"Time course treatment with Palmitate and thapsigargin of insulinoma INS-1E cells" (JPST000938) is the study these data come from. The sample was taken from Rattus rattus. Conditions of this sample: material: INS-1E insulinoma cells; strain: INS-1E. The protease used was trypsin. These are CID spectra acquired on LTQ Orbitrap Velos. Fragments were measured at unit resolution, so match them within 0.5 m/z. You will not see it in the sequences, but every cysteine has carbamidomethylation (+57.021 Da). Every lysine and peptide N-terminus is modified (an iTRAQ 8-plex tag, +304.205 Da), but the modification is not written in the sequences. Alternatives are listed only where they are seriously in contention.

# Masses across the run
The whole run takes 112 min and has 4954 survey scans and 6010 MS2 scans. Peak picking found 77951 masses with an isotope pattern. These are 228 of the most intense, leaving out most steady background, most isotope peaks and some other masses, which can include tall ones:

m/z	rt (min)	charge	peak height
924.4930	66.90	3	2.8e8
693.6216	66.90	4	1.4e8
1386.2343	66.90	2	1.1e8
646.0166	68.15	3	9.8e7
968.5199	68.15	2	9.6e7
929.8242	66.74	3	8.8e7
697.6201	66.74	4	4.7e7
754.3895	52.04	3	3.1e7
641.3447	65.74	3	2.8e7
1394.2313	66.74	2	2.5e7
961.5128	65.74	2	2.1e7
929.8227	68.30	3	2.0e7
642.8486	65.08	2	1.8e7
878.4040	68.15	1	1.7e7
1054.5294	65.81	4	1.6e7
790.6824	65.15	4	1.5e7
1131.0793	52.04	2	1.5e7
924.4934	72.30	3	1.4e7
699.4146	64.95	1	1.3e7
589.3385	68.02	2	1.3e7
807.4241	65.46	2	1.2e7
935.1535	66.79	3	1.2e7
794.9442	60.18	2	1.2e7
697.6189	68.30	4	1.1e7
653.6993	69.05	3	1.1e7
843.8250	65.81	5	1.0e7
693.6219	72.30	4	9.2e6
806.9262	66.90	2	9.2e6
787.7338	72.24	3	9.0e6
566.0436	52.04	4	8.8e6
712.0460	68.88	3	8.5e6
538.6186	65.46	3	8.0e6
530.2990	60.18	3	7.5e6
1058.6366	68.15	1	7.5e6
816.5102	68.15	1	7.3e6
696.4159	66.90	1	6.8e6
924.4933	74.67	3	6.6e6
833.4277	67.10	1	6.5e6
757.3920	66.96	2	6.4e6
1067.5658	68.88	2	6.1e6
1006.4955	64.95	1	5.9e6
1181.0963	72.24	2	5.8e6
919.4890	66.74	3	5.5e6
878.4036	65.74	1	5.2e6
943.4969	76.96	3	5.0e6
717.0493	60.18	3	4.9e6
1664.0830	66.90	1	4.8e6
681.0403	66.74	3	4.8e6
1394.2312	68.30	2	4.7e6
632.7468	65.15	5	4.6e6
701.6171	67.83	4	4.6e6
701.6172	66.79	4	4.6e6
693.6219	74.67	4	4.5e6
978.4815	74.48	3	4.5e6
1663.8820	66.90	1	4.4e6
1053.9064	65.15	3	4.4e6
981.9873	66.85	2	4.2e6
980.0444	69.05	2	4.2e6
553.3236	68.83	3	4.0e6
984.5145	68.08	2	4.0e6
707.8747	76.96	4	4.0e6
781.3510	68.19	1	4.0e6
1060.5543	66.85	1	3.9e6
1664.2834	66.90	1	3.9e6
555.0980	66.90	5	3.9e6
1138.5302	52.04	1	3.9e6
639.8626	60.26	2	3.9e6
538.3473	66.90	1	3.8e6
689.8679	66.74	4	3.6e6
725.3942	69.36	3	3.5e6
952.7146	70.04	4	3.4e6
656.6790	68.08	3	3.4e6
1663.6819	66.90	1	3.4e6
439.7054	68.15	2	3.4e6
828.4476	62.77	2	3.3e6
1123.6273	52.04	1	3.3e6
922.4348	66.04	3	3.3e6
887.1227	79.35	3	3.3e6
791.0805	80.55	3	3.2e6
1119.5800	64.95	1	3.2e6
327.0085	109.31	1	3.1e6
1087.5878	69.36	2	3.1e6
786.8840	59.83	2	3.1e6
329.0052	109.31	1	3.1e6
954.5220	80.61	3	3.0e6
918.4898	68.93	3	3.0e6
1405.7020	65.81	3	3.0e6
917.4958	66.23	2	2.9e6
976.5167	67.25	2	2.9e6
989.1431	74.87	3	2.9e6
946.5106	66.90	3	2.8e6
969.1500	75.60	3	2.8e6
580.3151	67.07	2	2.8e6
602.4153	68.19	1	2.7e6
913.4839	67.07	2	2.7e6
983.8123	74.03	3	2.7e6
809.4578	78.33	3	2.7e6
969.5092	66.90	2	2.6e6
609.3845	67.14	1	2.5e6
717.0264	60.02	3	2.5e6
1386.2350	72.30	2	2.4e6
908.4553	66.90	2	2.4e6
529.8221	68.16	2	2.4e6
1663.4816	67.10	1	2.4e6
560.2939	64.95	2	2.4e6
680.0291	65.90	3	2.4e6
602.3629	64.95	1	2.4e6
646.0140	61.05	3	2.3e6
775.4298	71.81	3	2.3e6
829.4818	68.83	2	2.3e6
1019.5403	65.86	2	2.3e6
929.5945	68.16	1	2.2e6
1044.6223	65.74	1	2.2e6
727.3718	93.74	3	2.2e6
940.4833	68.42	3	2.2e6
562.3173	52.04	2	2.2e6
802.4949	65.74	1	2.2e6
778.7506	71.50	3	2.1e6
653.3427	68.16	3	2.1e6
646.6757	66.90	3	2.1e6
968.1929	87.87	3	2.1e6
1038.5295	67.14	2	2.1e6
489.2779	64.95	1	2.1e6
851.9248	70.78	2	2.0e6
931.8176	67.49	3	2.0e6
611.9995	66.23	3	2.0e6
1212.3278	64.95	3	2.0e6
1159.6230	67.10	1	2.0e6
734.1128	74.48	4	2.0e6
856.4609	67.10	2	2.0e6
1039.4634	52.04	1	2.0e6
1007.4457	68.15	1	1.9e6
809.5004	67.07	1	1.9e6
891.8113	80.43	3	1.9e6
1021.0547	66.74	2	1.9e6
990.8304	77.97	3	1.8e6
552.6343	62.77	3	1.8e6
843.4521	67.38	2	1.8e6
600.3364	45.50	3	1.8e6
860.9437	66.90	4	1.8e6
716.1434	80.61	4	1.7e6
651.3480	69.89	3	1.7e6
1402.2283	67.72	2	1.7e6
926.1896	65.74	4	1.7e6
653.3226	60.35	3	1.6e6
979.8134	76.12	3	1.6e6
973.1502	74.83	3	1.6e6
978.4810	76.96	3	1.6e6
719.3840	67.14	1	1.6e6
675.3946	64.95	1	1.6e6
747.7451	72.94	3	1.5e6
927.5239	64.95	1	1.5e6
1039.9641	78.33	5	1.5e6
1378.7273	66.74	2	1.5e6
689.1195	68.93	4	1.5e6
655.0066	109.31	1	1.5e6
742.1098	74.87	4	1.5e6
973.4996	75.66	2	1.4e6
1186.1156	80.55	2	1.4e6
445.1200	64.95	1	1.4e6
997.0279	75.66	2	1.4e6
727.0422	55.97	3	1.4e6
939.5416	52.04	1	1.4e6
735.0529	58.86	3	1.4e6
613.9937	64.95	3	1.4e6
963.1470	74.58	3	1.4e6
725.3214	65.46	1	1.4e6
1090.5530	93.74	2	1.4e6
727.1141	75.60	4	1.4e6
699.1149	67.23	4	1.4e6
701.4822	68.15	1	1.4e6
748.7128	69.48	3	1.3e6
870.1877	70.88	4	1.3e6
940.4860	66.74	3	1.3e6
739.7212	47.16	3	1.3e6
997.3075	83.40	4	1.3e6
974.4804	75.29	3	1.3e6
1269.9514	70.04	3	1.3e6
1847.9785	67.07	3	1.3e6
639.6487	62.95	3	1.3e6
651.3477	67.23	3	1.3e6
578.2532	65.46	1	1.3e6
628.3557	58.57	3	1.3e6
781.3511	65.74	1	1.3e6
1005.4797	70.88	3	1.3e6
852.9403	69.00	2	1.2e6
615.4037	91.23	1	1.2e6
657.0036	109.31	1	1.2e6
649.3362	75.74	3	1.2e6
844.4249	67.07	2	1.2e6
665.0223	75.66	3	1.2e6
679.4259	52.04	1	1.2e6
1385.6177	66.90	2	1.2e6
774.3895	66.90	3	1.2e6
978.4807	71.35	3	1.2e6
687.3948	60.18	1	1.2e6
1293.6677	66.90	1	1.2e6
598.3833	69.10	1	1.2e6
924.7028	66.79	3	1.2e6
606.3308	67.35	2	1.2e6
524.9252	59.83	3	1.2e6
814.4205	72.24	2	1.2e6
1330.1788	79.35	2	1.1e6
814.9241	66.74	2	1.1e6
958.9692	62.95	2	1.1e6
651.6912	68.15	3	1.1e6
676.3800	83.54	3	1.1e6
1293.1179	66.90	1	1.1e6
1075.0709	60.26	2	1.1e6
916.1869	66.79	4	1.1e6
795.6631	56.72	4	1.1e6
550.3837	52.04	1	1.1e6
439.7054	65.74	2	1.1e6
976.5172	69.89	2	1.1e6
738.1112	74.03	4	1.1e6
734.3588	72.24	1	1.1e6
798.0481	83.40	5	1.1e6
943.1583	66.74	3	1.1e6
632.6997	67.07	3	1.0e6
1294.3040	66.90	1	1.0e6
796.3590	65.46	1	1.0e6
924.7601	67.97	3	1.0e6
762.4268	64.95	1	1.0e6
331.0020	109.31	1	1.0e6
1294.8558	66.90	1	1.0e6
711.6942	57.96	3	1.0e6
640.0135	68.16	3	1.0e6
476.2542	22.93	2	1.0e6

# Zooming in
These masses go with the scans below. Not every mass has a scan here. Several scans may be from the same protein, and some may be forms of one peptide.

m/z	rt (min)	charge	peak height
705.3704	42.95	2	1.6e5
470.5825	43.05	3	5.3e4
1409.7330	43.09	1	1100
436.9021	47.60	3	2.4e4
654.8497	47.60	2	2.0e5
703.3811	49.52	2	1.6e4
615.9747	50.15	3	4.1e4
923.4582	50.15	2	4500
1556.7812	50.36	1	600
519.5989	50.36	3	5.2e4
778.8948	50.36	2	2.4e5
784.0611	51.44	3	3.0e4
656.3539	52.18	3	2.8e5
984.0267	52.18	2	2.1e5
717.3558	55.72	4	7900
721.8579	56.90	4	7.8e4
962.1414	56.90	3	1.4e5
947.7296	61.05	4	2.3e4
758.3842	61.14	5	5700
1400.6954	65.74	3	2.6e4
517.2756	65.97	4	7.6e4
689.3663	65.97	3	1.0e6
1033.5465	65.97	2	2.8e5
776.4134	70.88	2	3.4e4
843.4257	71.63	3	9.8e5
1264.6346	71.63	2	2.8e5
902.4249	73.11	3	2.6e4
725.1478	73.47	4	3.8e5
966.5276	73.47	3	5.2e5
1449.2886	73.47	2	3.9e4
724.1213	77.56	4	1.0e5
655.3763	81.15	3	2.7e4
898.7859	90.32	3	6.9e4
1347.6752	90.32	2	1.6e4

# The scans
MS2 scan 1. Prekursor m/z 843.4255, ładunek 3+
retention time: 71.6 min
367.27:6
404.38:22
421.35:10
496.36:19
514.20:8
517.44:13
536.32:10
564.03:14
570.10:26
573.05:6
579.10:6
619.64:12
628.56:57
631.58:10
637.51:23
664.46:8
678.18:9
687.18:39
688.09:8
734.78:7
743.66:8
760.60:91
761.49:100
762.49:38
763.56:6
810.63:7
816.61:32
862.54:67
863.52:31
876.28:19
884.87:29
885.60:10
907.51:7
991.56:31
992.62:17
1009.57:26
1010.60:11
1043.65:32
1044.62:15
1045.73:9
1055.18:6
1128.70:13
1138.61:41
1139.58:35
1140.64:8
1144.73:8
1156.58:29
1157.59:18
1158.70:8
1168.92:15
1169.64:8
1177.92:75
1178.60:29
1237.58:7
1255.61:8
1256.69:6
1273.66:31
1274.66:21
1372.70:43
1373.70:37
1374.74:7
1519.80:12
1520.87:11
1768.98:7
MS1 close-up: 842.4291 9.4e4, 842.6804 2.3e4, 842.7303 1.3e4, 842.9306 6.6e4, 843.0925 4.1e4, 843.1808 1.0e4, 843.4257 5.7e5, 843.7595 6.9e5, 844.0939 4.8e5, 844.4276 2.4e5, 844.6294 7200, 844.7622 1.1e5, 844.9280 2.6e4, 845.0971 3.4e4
Fragment annotation:
421.35 y3 +FVR
536.32 y4 +D
664.46 y5 +Q
761.49 y6 +P
862.54 y7 +T
1009.57 y8 +M(+15.99)
1156.58 y9 +F
579.10 y9 2+
1255.61 y10 +V
628.56 y10 2+
743.66 y12 2+ +TE
1768.98 y15 +PGE
404.38 b1 +V
517.44 b2 +I
631.58 b3 +N
1043.65 b7
1144.73 b8 +T
573.05 b8 2+
1273.66 b9 +E
637.51 b9 2+
1372.70 b10 +V
687.18 b10 2+
1519.80 b11 +F
1177.92 b18 2+
991.56 y8-H2O
570.10 y9-H2O 2+
678.18 b10-H2O 2+
1168.92 b18-H2O 2+
760.60 b11 2+ or b4
884.87 b13 2+ or y15 2+
762.49 y6 M+1
863.52 y7 M+1
992.62 y8-H2O M+1
1010.60 y8 M+1
1044.62 b7 M+1
1157.59 y9 M+1
1274.66 b9 M+1
1373.70 b10 M+1
1520.87 b11 M+1
ID: VINEPGETEVFM(+15.99)TPQDFVR
Probability: 99%
Competing matches: none in contention

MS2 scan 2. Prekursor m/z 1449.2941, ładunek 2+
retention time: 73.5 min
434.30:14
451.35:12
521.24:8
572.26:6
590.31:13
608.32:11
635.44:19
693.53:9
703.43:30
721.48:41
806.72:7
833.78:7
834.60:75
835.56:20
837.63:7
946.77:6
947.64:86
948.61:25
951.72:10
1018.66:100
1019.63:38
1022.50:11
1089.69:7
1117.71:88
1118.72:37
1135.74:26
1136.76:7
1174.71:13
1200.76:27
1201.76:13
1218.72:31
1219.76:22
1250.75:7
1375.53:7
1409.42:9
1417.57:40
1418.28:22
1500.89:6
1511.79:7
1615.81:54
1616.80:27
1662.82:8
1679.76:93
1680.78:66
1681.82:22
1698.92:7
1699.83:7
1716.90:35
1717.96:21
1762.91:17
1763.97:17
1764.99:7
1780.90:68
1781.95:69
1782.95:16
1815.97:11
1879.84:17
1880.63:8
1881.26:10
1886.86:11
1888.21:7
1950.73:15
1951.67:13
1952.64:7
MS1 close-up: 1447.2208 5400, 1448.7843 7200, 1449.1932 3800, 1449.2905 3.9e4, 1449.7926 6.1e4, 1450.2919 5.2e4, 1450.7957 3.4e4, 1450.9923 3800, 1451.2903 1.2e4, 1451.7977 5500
Fragment annotation:
451.35 y1 +K
635.44 y3 +AL
837.63 y5 +SD
951.72 y6 +N
1022.50 y7 +A
1135.74 y8 +L
1250.75 y9 +D
1511.79 y11 +NM(+15.99)
1679.76 y13 +PA
1780.90 y14 +T
434.30 b1 +E
521.24 b2 +S
608.32 b3 +S
721.48 b4 +L
834.60 b5 +I
947.64 b6 +L
1018.66 b7 +A
1117.71 b8 +V
1218.72 b9 +T
1500.89 b12 +PAN
1662.82 y13-NH3
590.31 b3-H2O
703.43 b4-H2O
1200.76 b9-H2O
693.53 a4
806.72 a5
1089.69 a8
1762.91 b14 or y14-H2O
835.56 b5 M+1
948.61 b6 M+1
1019.63 b7 M+1
1118.72 b8 M+1
1136.76 y8 M+1
1201.76 b9-H2O M+1
1219.76 b9 M+1
1680.78 y13 M+1
1781.95 y14 M+1
ID: ESSLILAVTPANM(+15.99)DLANSDALK
Probability: 99%
Competing matches: none in contention

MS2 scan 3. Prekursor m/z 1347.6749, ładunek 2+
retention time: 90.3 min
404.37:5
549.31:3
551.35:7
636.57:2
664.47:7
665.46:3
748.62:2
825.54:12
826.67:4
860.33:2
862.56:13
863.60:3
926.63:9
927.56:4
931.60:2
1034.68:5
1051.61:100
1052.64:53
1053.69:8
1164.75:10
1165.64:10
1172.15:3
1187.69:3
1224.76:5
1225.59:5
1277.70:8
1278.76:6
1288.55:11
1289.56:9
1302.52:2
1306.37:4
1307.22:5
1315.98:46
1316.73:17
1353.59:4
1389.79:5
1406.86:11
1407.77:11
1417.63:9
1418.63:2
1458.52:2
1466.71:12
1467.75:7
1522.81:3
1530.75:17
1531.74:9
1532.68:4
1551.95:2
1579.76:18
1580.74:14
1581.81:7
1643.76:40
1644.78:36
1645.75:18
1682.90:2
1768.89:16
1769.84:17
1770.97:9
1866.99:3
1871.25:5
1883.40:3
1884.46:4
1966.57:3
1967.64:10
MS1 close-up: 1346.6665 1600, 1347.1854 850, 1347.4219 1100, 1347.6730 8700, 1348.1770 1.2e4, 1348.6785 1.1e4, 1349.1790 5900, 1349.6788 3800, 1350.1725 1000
Fragment annotation:
549.31 y4
825.54 y6 +YL
1051.61 y8 +PE
1164.75 y9 +I
1277.70 y10 +L
1406.86 y11 +E
1768.89 y14 +SCD
404.37 b1 +V
551.35 b2 +F
664.47 b3 +I
926.63 b5 +M(+15.99)D
1288.55 b8 +SCD
1417.63 b9 +E
1530.75 b10 +L
1643.76 b11 +I
1034.68 y8-NH3
1389.79 y11-NH3
1866.99 y15-NH3
636.57 a3
665.46 b3 M+1
826.67 y6 M+1
927.56 b5 M+1
1052.64 y8 M+1
1278.76 y10 M+1
1289.56 b8 M+1
1407.77 y11 M+1
1418.63 b9 M+1
1531.74 b10 M+1
1644.78 b11 M+1
1769.84 y14 M+1
ID: VFIM(+15.99)DSCDELIPEYLNFIR
Probability: 99%
Competing matches: none in contention

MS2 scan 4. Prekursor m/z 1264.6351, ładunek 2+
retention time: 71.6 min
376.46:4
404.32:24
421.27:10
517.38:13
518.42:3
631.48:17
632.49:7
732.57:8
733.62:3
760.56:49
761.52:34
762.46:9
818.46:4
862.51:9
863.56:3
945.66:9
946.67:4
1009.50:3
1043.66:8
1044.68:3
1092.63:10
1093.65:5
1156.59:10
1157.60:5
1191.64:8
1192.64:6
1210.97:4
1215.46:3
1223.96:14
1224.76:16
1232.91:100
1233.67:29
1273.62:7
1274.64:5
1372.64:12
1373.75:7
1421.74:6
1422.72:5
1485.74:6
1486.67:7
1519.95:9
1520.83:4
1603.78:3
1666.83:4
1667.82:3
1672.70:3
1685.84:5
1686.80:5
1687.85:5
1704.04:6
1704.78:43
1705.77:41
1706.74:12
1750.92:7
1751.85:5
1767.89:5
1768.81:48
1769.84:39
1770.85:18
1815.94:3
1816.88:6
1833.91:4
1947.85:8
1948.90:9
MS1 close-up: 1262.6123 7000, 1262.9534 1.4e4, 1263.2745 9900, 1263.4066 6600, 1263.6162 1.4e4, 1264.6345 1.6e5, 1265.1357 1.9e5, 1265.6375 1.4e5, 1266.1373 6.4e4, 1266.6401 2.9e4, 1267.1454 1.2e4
The same neutral mass as scan 1, at another charge and at about the same time. Recurring here: that scan's b9, b10, b11, y3, y7, y8, y9 and y15.
Fragment annotation:
421.27 y3 +FVR
862.51 y7
1009.50 y8 +M(+15.99)
1156.59 y9 +F
1485.74 y12 +TEV
1768.81 y15 +PGE
404.32 b1 +V
517.38 b2 +I
631.48 b3 +N
760.56 b4 +E
1043.66 b7 +PGE
1273.62 b9 +TE
1372.64 b10 +V
1519.95 b11 +F
1666.83 b12 +M(+15.99)
1767.89 b13 +T
376.46 a1
732.57 a4
518.42 b2 M+1
632.49 b3 M+1
863.56 y7 M+1
1044.68 b7 M+1
1157.60 y9 M+1
1274.64 b9 M+1
1373.75 b10 M+1
1486.67 y12 M+1
1520.83 b11 M+1
1667.82 b12 M+1
1769.84 y15 M+1
ID: VINEPGETEVFM(+15.99)TPQDFVR
Probability: 99%
Competing matches: none in contention

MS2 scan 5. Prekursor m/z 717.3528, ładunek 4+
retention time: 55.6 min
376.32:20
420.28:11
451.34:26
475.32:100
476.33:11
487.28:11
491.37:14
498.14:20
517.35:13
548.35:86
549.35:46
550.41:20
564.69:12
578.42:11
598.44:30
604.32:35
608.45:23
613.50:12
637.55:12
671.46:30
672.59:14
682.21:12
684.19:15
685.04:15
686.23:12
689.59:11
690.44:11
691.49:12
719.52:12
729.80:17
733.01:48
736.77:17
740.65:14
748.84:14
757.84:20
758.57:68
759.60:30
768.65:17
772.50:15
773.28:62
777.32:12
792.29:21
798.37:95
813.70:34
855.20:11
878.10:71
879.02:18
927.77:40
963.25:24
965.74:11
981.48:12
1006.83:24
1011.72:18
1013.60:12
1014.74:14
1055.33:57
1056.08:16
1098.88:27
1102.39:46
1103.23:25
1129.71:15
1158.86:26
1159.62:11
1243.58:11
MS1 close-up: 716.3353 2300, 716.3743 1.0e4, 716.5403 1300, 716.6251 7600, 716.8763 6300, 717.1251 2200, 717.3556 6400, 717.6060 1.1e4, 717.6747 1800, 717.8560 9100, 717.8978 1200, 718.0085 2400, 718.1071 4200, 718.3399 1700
Fragment annotation: no assignments
ID: none found

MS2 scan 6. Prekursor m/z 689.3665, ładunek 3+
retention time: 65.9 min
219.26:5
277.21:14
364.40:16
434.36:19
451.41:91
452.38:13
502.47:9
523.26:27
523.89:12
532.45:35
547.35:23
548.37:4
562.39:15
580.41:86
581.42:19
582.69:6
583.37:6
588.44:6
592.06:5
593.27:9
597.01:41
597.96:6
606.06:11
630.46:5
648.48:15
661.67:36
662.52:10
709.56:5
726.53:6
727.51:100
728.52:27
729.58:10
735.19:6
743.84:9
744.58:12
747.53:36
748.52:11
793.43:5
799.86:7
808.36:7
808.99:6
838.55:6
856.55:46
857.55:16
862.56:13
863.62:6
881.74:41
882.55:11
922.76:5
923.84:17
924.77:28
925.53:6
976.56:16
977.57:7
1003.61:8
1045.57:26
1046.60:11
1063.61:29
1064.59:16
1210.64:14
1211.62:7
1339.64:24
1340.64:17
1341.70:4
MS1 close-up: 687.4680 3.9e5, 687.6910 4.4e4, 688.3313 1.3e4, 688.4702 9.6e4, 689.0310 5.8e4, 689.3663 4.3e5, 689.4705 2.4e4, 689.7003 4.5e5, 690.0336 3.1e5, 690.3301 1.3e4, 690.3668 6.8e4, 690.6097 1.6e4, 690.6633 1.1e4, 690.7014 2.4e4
Fragment annotation:
451.41 y1 +K
580.41 y2 +E
727.51 y3 +F
364.40 y3 2+
856.55 y4 +E
1003.61 y5 +F
502.47 y5 2+
547.35 b2 +EL
648.48 b3 +T
747.53 b4 +V
862.56 b5 +D
976.56 b6 +N
1063.61 b7 +S
532.45 b7 2+
1210.64 b8 +F
606.06 b8 2+
1339.64 b9 +E
743.84 b10 2+ +F
562.39 y2-H2O
709.56 y3-H2O
838.55 y4-H2O
630.46 b3-H2O
1045.57 b7-H2O
523.26 b7-H2O 2+
597.01 b8-H2O 2+
661.67 b9-H2O 2+
434.36 b1 or y1-NH3
452.38 y1 M+1
548.37 b2 M+1
581.42 y2 M+1
728.52 y3 M+1
748.52 b4 M+1
857.55 y4 M+1
863.62 b5 M+1
977.57 b6 M+1
1046.60 b7-H2O M+1
1064.59 b7 M+1
1211.62 b8 M+1
1340.64 b9 M+1
ID: ELTVDNSFEFEK
Probability: 99%
Competing matches: none in contention

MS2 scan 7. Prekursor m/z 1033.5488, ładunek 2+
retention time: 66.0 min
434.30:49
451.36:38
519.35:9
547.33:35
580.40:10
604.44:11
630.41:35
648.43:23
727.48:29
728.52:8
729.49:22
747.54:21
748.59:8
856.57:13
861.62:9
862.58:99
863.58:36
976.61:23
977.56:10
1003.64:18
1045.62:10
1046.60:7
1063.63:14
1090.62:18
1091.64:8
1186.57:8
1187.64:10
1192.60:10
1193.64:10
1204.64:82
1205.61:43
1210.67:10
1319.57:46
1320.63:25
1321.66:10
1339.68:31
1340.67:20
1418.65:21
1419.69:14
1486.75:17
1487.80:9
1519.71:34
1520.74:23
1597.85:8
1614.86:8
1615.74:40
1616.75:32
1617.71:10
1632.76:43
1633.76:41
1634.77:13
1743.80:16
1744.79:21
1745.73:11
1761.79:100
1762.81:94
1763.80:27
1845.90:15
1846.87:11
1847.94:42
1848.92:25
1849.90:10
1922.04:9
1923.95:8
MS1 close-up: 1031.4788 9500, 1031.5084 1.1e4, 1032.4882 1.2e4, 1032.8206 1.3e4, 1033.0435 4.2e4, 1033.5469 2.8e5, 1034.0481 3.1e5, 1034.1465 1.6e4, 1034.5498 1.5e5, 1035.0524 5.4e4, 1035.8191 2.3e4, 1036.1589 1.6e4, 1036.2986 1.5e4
The same neutral mass as scan 6, at another charge and at about the same time. Recurring here: scan 6's b7, b8, b9, y1, y2, y3, y4 and y5.
Fragment annotation:
451.36 y1 +K
580.40 y2 +E
727.48 y3 +F
856.57 y4 +E
1003.64 y5 +F
1090.62 y6 +S
1204.64 y7 +N
1319.57 y8 +D
1418.65 y9 +V
1519.71 y10 +T
1632.76 y11 +L
434.30 b1 +E
547.33 b2 +L
648.43 b3 +T
747.54 b4 +V
862.58 b5 +D
976.61 b6 +N
1063.63 b7 +S
1210.67 b8 +F
1339.68 b9 +E
1486.75 b10 +F
1615.74 b11 +E
1186.57 y7-H2O
1187.64 y7-NH3
1614.86 y11-H2O
630.41 b3-H2O
729.49 b4-H2O
1045.62 b7-H2O
1192.60 b8-H2O
1193.64 b8-NH3
1597.85 b11-H2O
519.35 a2
728.52 y3 M+1
748.59 b4 M+1
863.58 b5 M+1
977.56 b6 M+1
1091.64 y6 M+1
1205.61 y7 M+1
1320.63 y8 M+1
1340.67 b9 M+1
1419.69 y9 M+1
1487.80 b10 M+1
1520.74 y10 M+1
1616.75 b11 M+1
1633.76 y11 M+1
ID: ELTVDNSFEFEK
Probability: 99%
Competing matches: none in contention

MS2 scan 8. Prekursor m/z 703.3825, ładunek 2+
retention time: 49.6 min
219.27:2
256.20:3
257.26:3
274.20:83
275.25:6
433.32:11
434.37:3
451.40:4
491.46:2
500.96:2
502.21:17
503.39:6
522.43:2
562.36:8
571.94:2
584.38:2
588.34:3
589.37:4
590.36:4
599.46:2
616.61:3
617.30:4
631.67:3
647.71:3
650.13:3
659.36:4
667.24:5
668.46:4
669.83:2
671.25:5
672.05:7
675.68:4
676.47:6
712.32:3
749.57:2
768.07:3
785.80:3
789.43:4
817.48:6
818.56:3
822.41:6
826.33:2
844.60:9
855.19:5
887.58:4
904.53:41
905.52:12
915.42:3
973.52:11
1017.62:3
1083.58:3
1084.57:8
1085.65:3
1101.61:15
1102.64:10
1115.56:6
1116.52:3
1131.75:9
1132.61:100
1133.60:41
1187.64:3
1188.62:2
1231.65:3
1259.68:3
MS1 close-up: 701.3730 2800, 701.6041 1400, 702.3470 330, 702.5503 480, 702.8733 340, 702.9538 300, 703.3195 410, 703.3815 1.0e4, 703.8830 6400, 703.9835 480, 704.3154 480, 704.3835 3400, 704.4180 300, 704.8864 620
Fragment annotation:
274.20 y2 +VR
502.21 y4 +ID
617.30 y5 +D
844.60 y7 +NL
973.52 y8 +E
433.32 b1 +Q
562.36 b2 +E
676.47 b3 +N
789.43 b4 +L
904.53 b5 +D
1017.62 b6 +I
1132.61 b7 +D
1231.65 b8 +V
256.20 y2-H2O
257.26 y2-NH3
659.36 b3-NH3
1115.56 b7-NH3
434.37 b1 M+1
503.39 y4 M+1
905.52 b5 M+1
1116.52 b7-NH3 M+1
1133.60 b7 M+1
ID: QENLDIDVR
Probability: 99%
Competing matches: none in contention

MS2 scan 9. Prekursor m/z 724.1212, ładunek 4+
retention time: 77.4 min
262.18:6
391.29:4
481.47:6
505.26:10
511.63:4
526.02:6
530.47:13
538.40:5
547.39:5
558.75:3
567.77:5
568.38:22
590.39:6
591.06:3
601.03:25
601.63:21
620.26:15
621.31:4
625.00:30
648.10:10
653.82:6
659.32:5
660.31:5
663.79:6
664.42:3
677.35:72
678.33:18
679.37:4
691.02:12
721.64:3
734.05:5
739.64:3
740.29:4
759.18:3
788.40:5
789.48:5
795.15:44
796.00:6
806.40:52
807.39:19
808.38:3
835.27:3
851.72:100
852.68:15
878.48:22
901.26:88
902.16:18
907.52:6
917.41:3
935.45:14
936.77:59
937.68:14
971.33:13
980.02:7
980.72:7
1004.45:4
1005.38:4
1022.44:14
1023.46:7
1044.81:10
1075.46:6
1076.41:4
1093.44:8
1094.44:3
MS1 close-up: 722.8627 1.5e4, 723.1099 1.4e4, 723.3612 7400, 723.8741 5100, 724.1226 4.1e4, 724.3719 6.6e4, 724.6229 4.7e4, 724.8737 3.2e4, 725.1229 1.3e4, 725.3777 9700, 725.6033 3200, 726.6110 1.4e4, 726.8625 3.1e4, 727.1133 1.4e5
Fragment annotation:
262.18 y2 +SR
391.29 y3 +E
505.26 y4 +N
620.26 y5 +D
677.35 y6 +G
806.40 y7 +E
935.45 y8 +E
1022.44 y9 +S
1093.44 y10 +A
547.39 y10 2+
526.02 b4 2+
795.15 b8 2+
851.72 b9 2+ +L
901.26 b10 2+ +V
936.77 b11 2+ +A
980.02 b12 2+ +S
1044.81 b13 2+ +E
659.32 y6-H2O
660.31 y6-NH3
788.40 y7-H2O
917.41 y8-H2O
1004.45 y9-H2O
1005.38 y9-NH3
1075.46 y10-H2O
971.33 b12-H2O 2+
621.31 y5 M+1
678.33 y6 M+1
807.39 y7 M+1
1023.46 y9 M+1
1094.44 y10 M+1
ID: EALKEFDFLVASEEGDNESR
Probability: 99%
Competing matches: none in contention

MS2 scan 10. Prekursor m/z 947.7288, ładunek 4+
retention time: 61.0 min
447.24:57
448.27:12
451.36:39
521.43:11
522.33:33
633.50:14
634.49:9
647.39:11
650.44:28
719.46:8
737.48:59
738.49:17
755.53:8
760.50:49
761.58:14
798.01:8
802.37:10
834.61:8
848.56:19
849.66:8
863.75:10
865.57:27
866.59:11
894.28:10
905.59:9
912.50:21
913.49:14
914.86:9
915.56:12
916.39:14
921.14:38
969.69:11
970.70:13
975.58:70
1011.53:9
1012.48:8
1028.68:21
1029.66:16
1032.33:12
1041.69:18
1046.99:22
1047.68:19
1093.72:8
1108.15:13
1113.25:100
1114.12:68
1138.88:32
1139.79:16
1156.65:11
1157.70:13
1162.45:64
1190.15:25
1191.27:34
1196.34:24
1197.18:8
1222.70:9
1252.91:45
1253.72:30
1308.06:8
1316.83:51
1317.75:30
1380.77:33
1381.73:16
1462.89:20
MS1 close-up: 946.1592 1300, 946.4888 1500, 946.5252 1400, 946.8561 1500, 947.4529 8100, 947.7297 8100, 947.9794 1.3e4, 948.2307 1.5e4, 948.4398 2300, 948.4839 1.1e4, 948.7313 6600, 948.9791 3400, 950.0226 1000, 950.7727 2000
Fragment annotation:
451.36 y1 +K
522.33 y2 +A
650.44 y3 +Q
737.48 y4 +S
865.57 y5 +Q
1028.68 y6 +Y
1156.65 y7 +Q
1157.70 y17 2+
647.39 b4
760.50 b5 +L
970.70 b7 +PL
1041.69 b8 +A
1032.33 b17 2+
1138.88 b19 2+ +GR
1196.34 b20 2+ +D
1252.91 b21 2+ +L
1316.83 b22 2+ +Q
1380.77 b23 2+ +Q
719.46 y4-H2O
848.56 y5-NH3
915.56 b15-H2O 2+
447.24 a2
863.75 y12 2+ or y19 3+
738.49 y4 M+1
761.58 b5 M+1
849.66 y5-NH3 M+1
866.59 y5 M+1
1029.66 y6 M+1
ID: VADGLPLAASM(+15.99)QEDEQSGRDLQQYQSQAK
Probability: 99%
Competing matches: none in contention

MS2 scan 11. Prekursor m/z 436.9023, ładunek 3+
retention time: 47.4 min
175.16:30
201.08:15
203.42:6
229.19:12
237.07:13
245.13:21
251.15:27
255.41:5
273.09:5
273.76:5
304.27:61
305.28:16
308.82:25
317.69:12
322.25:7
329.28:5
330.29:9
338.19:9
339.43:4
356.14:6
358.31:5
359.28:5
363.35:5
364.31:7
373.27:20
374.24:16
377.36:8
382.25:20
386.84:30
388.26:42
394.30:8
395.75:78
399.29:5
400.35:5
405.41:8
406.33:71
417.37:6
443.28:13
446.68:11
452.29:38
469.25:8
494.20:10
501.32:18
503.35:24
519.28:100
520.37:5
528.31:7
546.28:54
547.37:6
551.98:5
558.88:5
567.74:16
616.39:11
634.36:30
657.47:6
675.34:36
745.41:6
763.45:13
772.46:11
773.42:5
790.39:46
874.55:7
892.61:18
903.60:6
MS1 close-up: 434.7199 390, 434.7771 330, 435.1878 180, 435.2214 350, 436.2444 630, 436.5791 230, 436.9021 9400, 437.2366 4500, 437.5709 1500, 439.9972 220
Fragment annotation:
175.16 y1 +R
304.27 y2 +E
417.37 y3 +L
546.28 y4 +E
273.76 y4 2+
675.34 y5 +E
338.19 y5 2+
790.39 y6 +D
395.75 y6 2+
903.60 y7 +I
452.29 y7 2+
406.33 b1 +T
519.28 b2 +I
634.36 b3 +D
763.45 b4 +E
382.25 b4 2+
892.61 b5 +E
446.68 b5 2+
503.35 b6 2+ +L
567.74 b7 2+ +E
399.29 y3-H2O
528.31 y4-H2O
386.84 y6-H2O 2+
443.28 y7-H2O 2+
501.32 b2-H2O
616.39 b3-H2O
745.41 b4-H2O
373.27 b4-H2O 2+
874.55 b5-H2O
558.88 b7-H2O 2+
520.37 b2 M+1
547.37 y4 M+1
ID: TIDEELER
Probability: 99%
Competing matches: none in contention

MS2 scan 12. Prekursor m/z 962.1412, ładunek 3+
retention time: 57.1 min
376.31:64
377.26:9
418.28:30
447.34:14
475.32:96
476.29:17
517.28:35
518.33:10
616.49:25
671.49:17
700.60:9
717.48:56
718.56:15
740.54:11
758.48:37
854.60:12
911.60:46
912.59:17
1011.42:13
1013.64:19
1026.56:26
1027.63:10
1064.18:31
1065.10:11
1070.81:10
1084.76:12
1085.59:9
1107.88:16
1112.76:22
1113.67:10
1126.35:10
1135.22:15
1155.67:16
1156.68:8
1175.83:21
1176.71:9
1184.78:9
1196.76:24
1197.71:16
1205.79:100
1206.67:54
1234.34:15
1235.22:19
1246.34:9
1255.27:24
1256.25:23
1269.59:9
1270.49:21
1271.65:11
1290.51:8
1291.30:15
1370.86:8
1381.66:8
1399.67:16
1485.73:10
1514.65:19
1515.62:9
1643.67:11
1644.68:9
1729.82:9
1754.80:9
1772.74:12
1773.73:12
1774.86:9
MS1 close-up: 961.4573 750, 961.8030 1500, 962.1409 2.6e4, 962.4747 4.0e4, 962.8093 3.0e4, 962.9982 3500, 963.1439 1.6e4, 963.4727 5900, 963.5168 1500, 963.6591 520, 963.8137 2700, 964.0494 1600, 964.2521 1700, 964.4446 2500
Fragment annotation:
418.28 y4
517.28 y5 +V
616.49 y6 +V
717.48 y7 +T
854.60 y8 +H
911.60 y9 +G
1026.56 y10 +D
1155.67 y11 +E
1399.67 y13 +ED
700.60 y13 2+
1514.65 y14 +D
1643.67 y15 +E
1772.74 y16 +E
1064.18 y20 2+
1107.88 y21 2+ +S
1205.79 y23 2+ +PV
1255.27 y24 2+ +V
376.31 b1 +A
475.32 b2 +V
671.49 b4 +PV
758.48 b5 +S
1013.64 b8 +PSA
1112.76 b9 +V
1370.86 b11 +EE
1485.73 b12 +D
1729.82 b14 +ED
1084.76 b18 2+
1135.22 b19 2+ +T
1184.78 b20 2+ +V
1234.34 b21 2+ +V
1269.59 b22 2+ +A
1381.66 y13-H2O
1754.80 y16-H2O
1196.76 y23-H2O 2+
740.54 b5-H2O
1175.83 b20-H2O 2+
447.34 a2
377.26 b1 M+1
476.29 b2 M+1
518.33 y5 M+1
718.56 y7 M+1
912.59 y9 M+1
1027.63 y10 M+1
1113.67 b9 M+1
1156.68 y11 M+1
1515.62 y14 M+1
1644.68 y15 M+1
1773.73 y16 M+1
ID: AVPVSPSAVEEDEDEDGHTVVATAR
Probability: 99%
Competing matches: none in contention

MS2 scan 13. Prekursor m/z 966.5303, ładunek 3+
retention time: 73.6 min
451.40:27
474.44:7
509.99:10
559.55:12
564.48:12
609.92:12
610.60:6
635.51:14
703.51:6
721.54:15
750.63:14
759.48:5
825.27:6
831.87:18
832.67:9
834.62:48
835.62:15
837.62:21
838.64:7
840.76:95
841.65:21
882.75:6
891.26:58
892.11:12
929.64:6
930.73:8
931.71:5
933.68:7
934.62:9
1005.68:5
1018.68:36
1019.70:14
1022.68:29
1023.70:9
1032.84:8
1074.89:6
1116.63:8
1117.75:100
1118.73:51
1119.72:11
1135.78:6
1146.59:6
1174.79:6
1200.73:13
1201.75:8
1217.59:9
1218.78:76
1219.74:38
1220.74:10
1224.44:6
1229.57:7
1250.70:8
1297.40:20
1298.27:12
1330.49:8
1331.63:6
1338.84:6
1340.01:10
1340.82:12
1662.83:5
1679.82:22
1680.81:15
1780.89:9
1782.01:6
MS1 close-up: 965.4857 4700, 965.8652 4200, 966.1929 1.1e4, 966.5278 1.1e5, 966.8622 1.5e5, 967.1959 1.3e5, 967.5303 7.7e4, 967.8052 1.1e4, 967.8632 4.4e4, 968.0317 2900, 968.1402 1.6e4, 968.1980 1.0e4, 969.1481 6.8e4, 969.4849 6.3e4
Same neutral mass as scan 2, at another charge and at about the same time. The peaks in common include that scan's y1, y3, y5, y7, y8, y9, y13 and y14.
Fragment annotation:
451.40 y1 +K
564.48 y2 +L
635.51 y3 +A
750.63 y4 +D
837.62 y5 +S
1022.68 y7 +AN
1135.78 y8 +L
1250.70 y9 +D
1679.82 y13
840.76 y13 2+
1780.89 y14 +T
891.26 y14 2+
1032.84 y17 2+ +LAV
721.54 b4
834.62 b5 +I
474.44 b6 2+ +L
1018.68 b7 +A
509.99 b7 2+
1117.75 b8 +V
1218.78 b9 +T
609.92 b9 2+
1074.89 b18 2+
933.68 y6-H2O
934.62 y6-NH3
1005.68 y7-NH3
1662.83 y13-NH3
703.51 b4-H2O
1200.73 b9-H2O
559.55 b8 2+ or y8-H2O 2+
835.62 b5 M+1
838.64 y5 M+1
1019.70 b7 M+1
1023.70 y7 M+1
1118.73 b8 M+1
1201.75 b9-H2O M+1
1219.74 b9 M+1
1680.81 y13 M+1
1782.01 y14 M+1
ID: ESSLILAVTPANM(+15.99)DLANSDALK
Probability: 99%
Competing matches: none in contention

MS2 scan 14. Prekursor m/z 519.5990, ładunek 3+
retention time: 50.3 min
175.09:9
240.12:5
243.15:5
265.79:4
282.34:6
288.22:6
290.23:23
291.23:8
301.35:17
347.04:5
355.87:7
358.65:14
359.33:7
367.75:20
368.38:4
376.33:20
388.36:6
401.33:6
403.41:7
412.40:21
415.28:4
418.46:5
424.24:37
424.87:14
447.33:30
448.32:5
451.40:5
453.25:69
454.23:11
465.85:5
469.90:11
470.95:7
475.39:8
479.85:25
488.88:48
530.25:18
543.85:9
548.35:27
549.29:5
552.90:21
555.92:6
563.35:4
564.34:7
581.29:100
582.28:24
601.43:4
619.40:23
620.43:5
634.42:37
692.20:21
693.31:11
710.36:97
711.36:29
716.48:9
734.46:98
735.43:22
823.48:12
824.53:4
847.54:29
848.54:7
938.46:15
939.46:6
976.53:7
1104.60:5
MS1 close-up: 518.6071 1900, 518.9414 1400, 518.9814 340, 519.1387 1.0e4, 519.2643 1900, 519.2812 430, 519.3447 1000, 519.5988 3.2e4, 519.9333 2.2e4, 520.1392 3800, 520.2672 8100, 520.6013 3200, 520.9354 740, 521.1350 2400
Fragment annotation:
175.09 y1 +R
290.23 y2 +D
453.25 y3 +Y
581.29 y4 +Q
710.36 y5 +E
355.87 y5 2+
823.48 y6 +L
412.40 y6 2+
938.46 y7 +D
469.90 y7 2+
555.92 y9 2+ +TA
376.33 b1 +A
447.33 b2 +A
548.35 b3 +T
619.40 b4 +A
734.46 b5 +D
367.75 b5 2+
847.54 b6 +L
424.24 b6 2+
976.53 b7 +E
488.88 b7 2+
1104.60 b8 +Q
552.90 b8 2+
634.42 b9 2+ +Y
692.20 b10 2+ +D
563.35 y4-H2O
564.34 y4-NH3
601.43 b4-H2O
716.48 b5-H2O
358.65 b5-H2O 2+
415.28 b6-H2O 2+
479.85 b7-H2O 2+
543.85 b8-H2O 2+
448.32 b2 M+1
454.23 y3 M+1
549.29 b3 M+1
582.28 y4 M+1
620.43 b4 M+1
711.36 y5 M+1
735.43 b5 M+1
824.53 y6 M+1
848.54 b6 M+1
939.46 y7 M+1
ID: AATADLEQYDR
Probability: 99%
Competing matches: none in contention

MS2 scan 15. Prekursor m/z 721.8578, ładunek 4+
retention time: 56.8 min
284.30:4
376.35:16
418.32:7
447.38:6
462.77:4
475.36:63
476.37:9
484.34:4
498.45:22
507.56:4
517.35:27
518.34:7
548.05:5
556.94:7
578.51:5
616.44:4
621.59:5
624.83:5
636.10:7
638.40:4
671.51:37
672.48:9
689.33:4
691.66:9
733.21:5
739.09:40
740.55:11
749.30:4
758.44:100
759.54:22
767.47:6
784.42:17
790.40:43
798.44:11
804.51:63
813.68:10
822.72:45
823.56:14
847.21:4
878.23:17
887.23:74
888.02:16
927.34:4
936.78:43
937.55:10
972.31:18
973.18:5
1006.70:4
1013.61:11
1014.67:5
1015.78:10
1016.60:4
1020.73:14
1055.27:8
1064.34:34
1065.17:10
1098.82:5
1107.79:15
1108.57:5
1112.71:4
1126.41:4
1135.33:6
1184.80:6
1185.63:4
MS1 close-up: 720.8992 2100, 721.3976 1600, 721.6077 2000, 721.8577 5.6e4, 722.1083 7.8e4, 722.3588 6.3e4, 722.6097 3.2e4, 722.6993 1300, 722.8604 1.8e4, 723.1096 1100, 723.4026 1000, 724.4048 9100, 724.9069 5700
Same neutral mass as scan 12, in a different charge state and at about the same time. Recurring here: scan 12's b8, b9, b20 2+, y4, y5, y6, y20 2+ and y21 2+.
Fragment annotation:
418.32 y4
517.35 y5 +V
616.44 y6 +V
578.51 y11 2+
822.72 y15 2+
887.23 y16 2+ +E
936.78 y17 2+ +V
972.31 y18 2+ +A
1015.78 y19 2+ +S
1064.34 y20 2+ +P
1107.79 y21 2+ +S
739.09 y21 3+
804.51 y23 3+ +PV
376.35 b1 +A
475.36 b2 +V
671.51 b4 +PV
1013.61 b8
1112.71 b9 +V
1184.80 b20 2+
740.55 b5-H2O
447.38 a2
476.37 b2 M+1
518.34 y5 M+1
672.48 b4 M+1
1014.67 b8 M+1
ID: AVPVSPSAVEEDEDEDGHTVVATAR
Probability: 99%
Competing matches: none in contention

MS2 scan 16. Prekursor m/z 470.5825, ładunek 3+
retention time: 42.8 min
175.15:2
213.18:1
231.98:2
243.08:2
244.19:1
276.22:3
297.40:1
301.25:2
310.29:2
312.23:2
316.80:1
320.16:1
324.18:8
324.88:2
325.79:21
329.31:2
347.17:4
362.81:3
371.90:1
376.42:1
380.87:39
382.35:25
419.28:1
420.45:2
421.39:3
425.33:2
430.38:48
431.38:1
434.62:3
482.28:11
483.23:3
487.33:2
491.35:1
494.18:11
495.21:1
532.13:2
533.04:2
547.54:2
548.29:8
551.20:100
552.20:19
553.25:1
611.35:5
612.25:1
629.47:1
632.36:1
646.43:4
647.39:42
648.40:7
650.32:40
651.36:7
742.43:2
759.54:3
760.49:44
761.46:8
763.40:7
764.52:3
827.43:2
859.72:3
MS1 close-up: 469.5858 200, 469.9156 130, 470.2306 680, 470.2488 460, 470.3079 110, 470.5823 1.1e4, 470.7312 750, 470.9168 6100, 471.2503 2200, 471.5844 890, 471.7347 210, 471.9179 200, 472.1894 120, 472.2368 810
Fragment annotation:
347.17 y3 +DGR
494.18 y4 +M(+15.99)
551.20 y5 +G
276.22 y5 2+
650.32 y6 +V
325.79 y6 2+
763.40 y7 +L
382.35 y7 2+
548.29 b3 +ADG
647.39 b4 +V
760.49 b5 +L
380.87 b5 2+
430.38 b6 2+ +V
742.43 b5-H2O
421.39 b6-H2O 2+
495.21 y4 M+1
552.20 y5 M+1
648.40 b4 M+1
651.36 y6 M+1
761.46 b5 M+1
764.52 y7 M+1
ID: ADGVLVGM(+15.99)DGR
Probability: 99%
Competing matches: none in contention

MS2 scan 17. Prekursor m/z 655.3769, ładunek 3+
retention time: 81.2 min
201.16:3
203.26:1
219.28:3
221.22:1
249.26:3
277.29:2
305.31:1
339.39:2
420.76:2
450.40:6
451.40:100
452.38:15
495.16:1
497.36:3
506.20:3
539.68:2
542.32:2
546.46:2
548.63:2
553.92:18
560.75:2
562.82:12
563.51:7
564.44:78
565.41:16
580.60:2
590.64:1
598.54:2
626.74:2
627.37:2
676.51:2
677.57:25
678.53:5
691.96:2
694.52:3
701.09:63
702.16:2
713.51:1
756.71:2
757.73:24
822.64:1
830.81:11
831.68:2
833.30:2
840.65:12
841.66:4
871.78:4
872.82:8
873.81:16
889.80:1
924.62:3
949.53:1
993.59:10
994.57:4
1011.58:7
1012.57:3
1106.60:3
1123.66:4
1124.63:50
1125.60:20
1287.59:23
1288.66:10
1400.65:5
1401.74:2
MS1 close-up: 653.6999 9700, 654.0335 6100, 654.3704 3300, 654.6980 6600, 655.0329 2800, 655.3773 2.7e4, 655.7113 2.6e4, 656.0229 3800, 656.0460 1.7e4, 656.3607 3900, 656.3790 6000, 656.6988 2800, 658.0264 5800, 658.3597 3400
Fragment annotation:
451.40 y1 +K
564.44 y2 +L
677.57 y3 +L
339.39 y3 2+
840.65 y4 +Y
694.52 b3 +FLE
924.62 b5 +DD
1011.58 b6 +S
1124.63 b7 +L
562.82 b7 2+
1287.59 b8 +Y
1400.65 b9 +L
701.09 b9 2+
757.73 b10 2+ +L
993.59 b6-H2O
497.36 b6-H2O 2+
1106.60 b7-H2O
553.92 b7-H2O 2+
678.53 y3 M+1
841.66 y4 M+1
994.57 b6-H2O M+1
1012.57 b6 M+1
1125.60 b7 M+1
1288.66 b8 M+1
1401.74 b9 M+1
ID: FLEDDSLYLLK
Probability: 99%
Competing matches: none in contention

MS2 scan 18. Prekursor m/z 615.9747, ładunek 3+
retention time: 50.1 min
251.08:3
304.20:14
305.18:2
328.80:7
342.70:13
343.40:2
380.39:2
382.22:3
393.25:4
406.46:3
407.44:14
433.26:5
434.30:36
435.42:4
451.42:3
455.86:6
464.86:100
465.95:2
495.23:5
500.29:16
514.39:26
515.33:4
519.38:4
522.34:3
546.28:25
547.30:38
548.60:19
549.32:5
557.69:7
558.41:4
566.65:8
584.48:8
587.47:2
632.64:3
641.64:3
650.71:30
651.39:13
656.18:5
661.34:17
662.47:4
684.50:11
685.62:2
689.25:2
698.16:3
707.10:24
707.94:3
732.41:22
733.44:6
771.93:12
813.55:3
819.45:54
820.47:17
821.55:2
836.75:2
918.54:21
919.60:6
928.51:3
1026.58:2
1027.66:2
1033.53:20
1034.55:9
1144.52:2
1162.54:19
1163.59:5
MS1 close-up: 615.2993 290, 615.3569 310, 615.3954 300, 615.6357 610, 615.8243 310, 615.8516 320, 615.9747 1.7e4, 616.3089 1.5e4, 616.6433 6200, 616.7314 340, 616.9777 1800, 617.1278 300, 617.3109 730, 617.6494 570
Fragment annotation:
304.20 y2 +ER
433.26 y3 +E
546.28 y4 +L
661.34 y5 +D
732.41 y6 +A
819.45 y7 +S
918.54 y8 +V
1033.53 y9 +D
1162.54 y10 +E
707.10 y12 2+ +LH
434.30 b1 +E
547.30 b2 +L
684.50 b3 +H
342.70 b3 2+
813.55 b4 +E
407.44 b4 2+
928.51 b5 +D
464.86 b5 2+
514.39 b6 2+ +V
771.93 b11 2+
1144.52 y10-H2O
519.38 a2
650.71 b9 2+ or y11 2+
435.42 b1 M+1
662.47 y5 M+1
685.62 b3 M+1
733.44 y6 M+1
820.47 y7 M+1
919.60 y8 M+1
1034.55 y9 M+1
1163.59 y10 M+1
ID: ELHEDVSADLEER
Probability: 99%
Competing matches: none in contention

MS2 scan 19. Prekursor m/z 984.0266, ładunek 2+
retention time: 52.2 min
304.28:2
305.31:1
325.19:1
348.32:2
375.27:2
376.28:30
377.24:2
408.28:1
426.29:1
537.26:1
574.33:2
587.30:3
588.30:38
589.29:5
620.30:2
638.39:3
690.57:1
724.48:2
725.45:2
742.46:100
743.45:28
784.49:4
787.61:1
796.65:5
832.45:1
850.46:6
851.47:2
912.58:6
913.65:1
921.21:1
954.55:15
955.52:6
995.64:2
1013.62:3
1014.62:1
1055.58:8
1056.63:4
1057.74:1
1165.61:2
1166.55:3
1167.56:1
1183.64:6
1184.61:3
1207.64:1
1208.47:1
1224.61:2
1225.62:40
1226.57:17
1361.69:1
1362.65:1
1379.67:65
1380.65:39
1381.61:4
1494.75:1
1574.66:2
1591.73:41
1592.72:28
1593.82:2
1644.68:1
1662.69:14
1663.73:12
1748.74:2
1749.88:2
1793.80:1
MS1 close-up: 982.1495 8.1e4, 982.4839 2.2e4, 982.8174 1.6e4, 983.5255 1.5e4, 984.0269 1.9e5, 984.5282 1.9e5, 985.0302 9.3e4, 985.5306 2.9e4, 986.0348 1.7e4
Fragment annotation:
574.33 y5
742.46 y7 +PA
954.55 y9 +PD
1055.58 y10 +T
1183.64 y11 +Q
1379.67 y13 +PV
1591.73 y15 +PD
796.65 y15 2+
376.28 b1 +A
588.30 b3 +PD
784.49 b5 +PV
912.58 b6 +Q
1013.62 b7 +T
1225.62 b9 +PD
724.48 y7-H2O
725.45 y7-NH3
1165.61 y11-H2O
1166.55 y11-NH3
1207.64 b9-H2O
348.32 a1
377.24 b1 M+1
589.29 b3 M+1
743.45 y7 M+1
913.65 b6 M+1
955.52 y9 M+1
1014.62 b7 M+1
1056.63 y10 M+1
1167.56 y11-NH3 M+1
1184.61 y11 M+1
1208.47 b9-H2O M+1
1226.57 b9 M+1
1380.65 y13 M+1
1592.72 y15 M+1
ID: APDPVQTPDPASAQLR
Probability: 99%
Competing matches: none in contention

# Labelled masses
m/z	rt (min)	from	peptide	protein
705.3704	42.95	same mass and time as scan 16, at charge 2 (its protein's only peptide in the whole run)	ADGVLVGM(+15.99)DGR	Pdzk1ip1 (rests on one peptide)
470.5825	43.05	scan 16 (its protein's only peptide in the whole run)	ADGVLVGM(+15.99)DGR	Pdzk1ip1 (rests on one peptide)
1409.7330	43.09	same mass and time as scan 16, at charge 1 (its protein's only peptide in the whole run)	ADGVLVGM(+15.99)DGR	Pdzk1ip1 (rests on one peptide)
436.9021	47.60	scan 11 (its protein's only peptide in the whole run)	TIDEELER	Tmx2 (rests on one peptide)
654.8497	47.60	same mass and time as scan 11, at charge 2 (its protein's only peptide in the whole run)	TIDEELER	Tmx2 (rests on one peptide)
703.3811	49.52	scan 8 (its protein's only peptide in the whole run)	QENLDIDVR	Adenosine deaminase-like (A0ABK0M726) (rests on one peptide)
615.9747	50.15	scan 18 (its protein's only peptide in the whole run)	ELHEDVSADLEER	Gemin5 (rests on one peptide)
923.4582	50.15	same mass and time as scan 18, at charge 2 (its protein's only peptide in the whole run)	ELHEDVSADLEER	Gemin5 (rests on one peptide)
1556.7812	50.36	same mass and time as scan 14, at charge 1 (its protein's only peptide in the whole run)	AATADLEQYDR	Nucb2 (rests on one peptide)
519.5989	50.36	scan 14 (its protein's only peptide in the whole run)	AATADLEQYDR	Nucb2 (rests on one peptide)
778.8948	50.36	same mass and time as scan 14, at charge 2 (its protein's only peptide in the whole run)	AATADLEQYDR	Nucb2 (rests on one peptide)
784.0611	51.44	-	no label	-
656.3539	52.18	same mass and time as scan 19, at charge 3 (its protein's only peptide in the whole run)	APDPVQTPDPASAQLR	Fads1 (rests on one peptide)
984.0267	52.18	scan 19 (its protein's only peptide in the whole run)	APDPVQTPDPASAQLR	Fads1 (rests on one peptide)
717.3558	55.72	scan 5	no label	-
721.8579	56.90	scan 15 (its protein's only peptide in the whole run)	AVPVSPSAVEEDEDEDGHTVVATAR	Tjp1 (rests on one peptide)
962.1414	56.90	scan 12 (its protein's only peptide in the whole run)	AVPVSPSAVEEDEDEDGHTVVATAR	Tjp1 (rests on one peptide)
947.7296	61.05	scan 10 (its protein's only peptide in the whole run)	VADGLPLAASM(+15.99)QEDEQSGRDLQQYQSQAK	Sec22b (rests on one peptide)
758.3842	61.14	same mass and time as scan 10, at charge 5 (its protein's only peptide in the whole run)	VADGLPLAASM(+15.99)QEDEQSGRDLQQYQSQAK	Sec22b (rests on one peptide)
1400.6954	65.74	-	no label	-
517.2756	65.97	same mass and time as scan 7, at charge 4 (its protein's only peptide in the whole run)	ELTVDNSFEFEK	Rsl24d1 (rests on one peptide)
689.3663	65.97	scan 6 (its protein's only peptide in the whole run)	ELTVDNSFEFEK	Rsl24d1 (rests on one peptide)
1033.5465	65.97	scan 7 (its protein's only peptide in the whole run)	ELTVDNSFEFEK	Rsl24d1 (rests on one peptide)
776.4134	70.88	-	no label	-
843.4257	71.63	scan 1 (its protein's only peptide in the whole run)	VINEPGETEVFM(+15.99)TPQDFVR	Micu1 (rests on one peptide)
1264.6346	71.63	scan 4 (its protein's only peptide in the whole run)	VINEPGETEVFM(+15.99)TPQDFVR	Micu1 (rests on one peptide)
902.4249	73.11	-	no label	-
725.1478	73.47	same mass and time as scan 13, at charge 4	ESSLILAVTPANM(+15.99)DLANSDALK	Dnm2
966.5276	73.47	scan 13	ESSLILAVTPANM(+15.99)DLANSDALK	Dnm2
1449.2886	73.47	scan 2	ESSLILAVTPANM(+15.99)DLANSDALK	Dnm2
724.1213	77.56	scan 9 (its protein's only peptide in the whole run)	EALKEFDFLVASEEGDNESR	Strn (rests on one peptide)
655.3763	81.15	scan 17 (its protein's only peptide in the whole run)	FLEDDSLYLLK	Pgap3 (rests on one peptide)
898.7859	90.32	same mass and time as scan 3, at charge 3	VFIM(+15.99)DSCDELIPEYLNFIR	Hsp90ab1
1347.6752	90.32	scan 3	VFIM(+15.99)DSCDELIPEYLNFIR	Hsp90ab1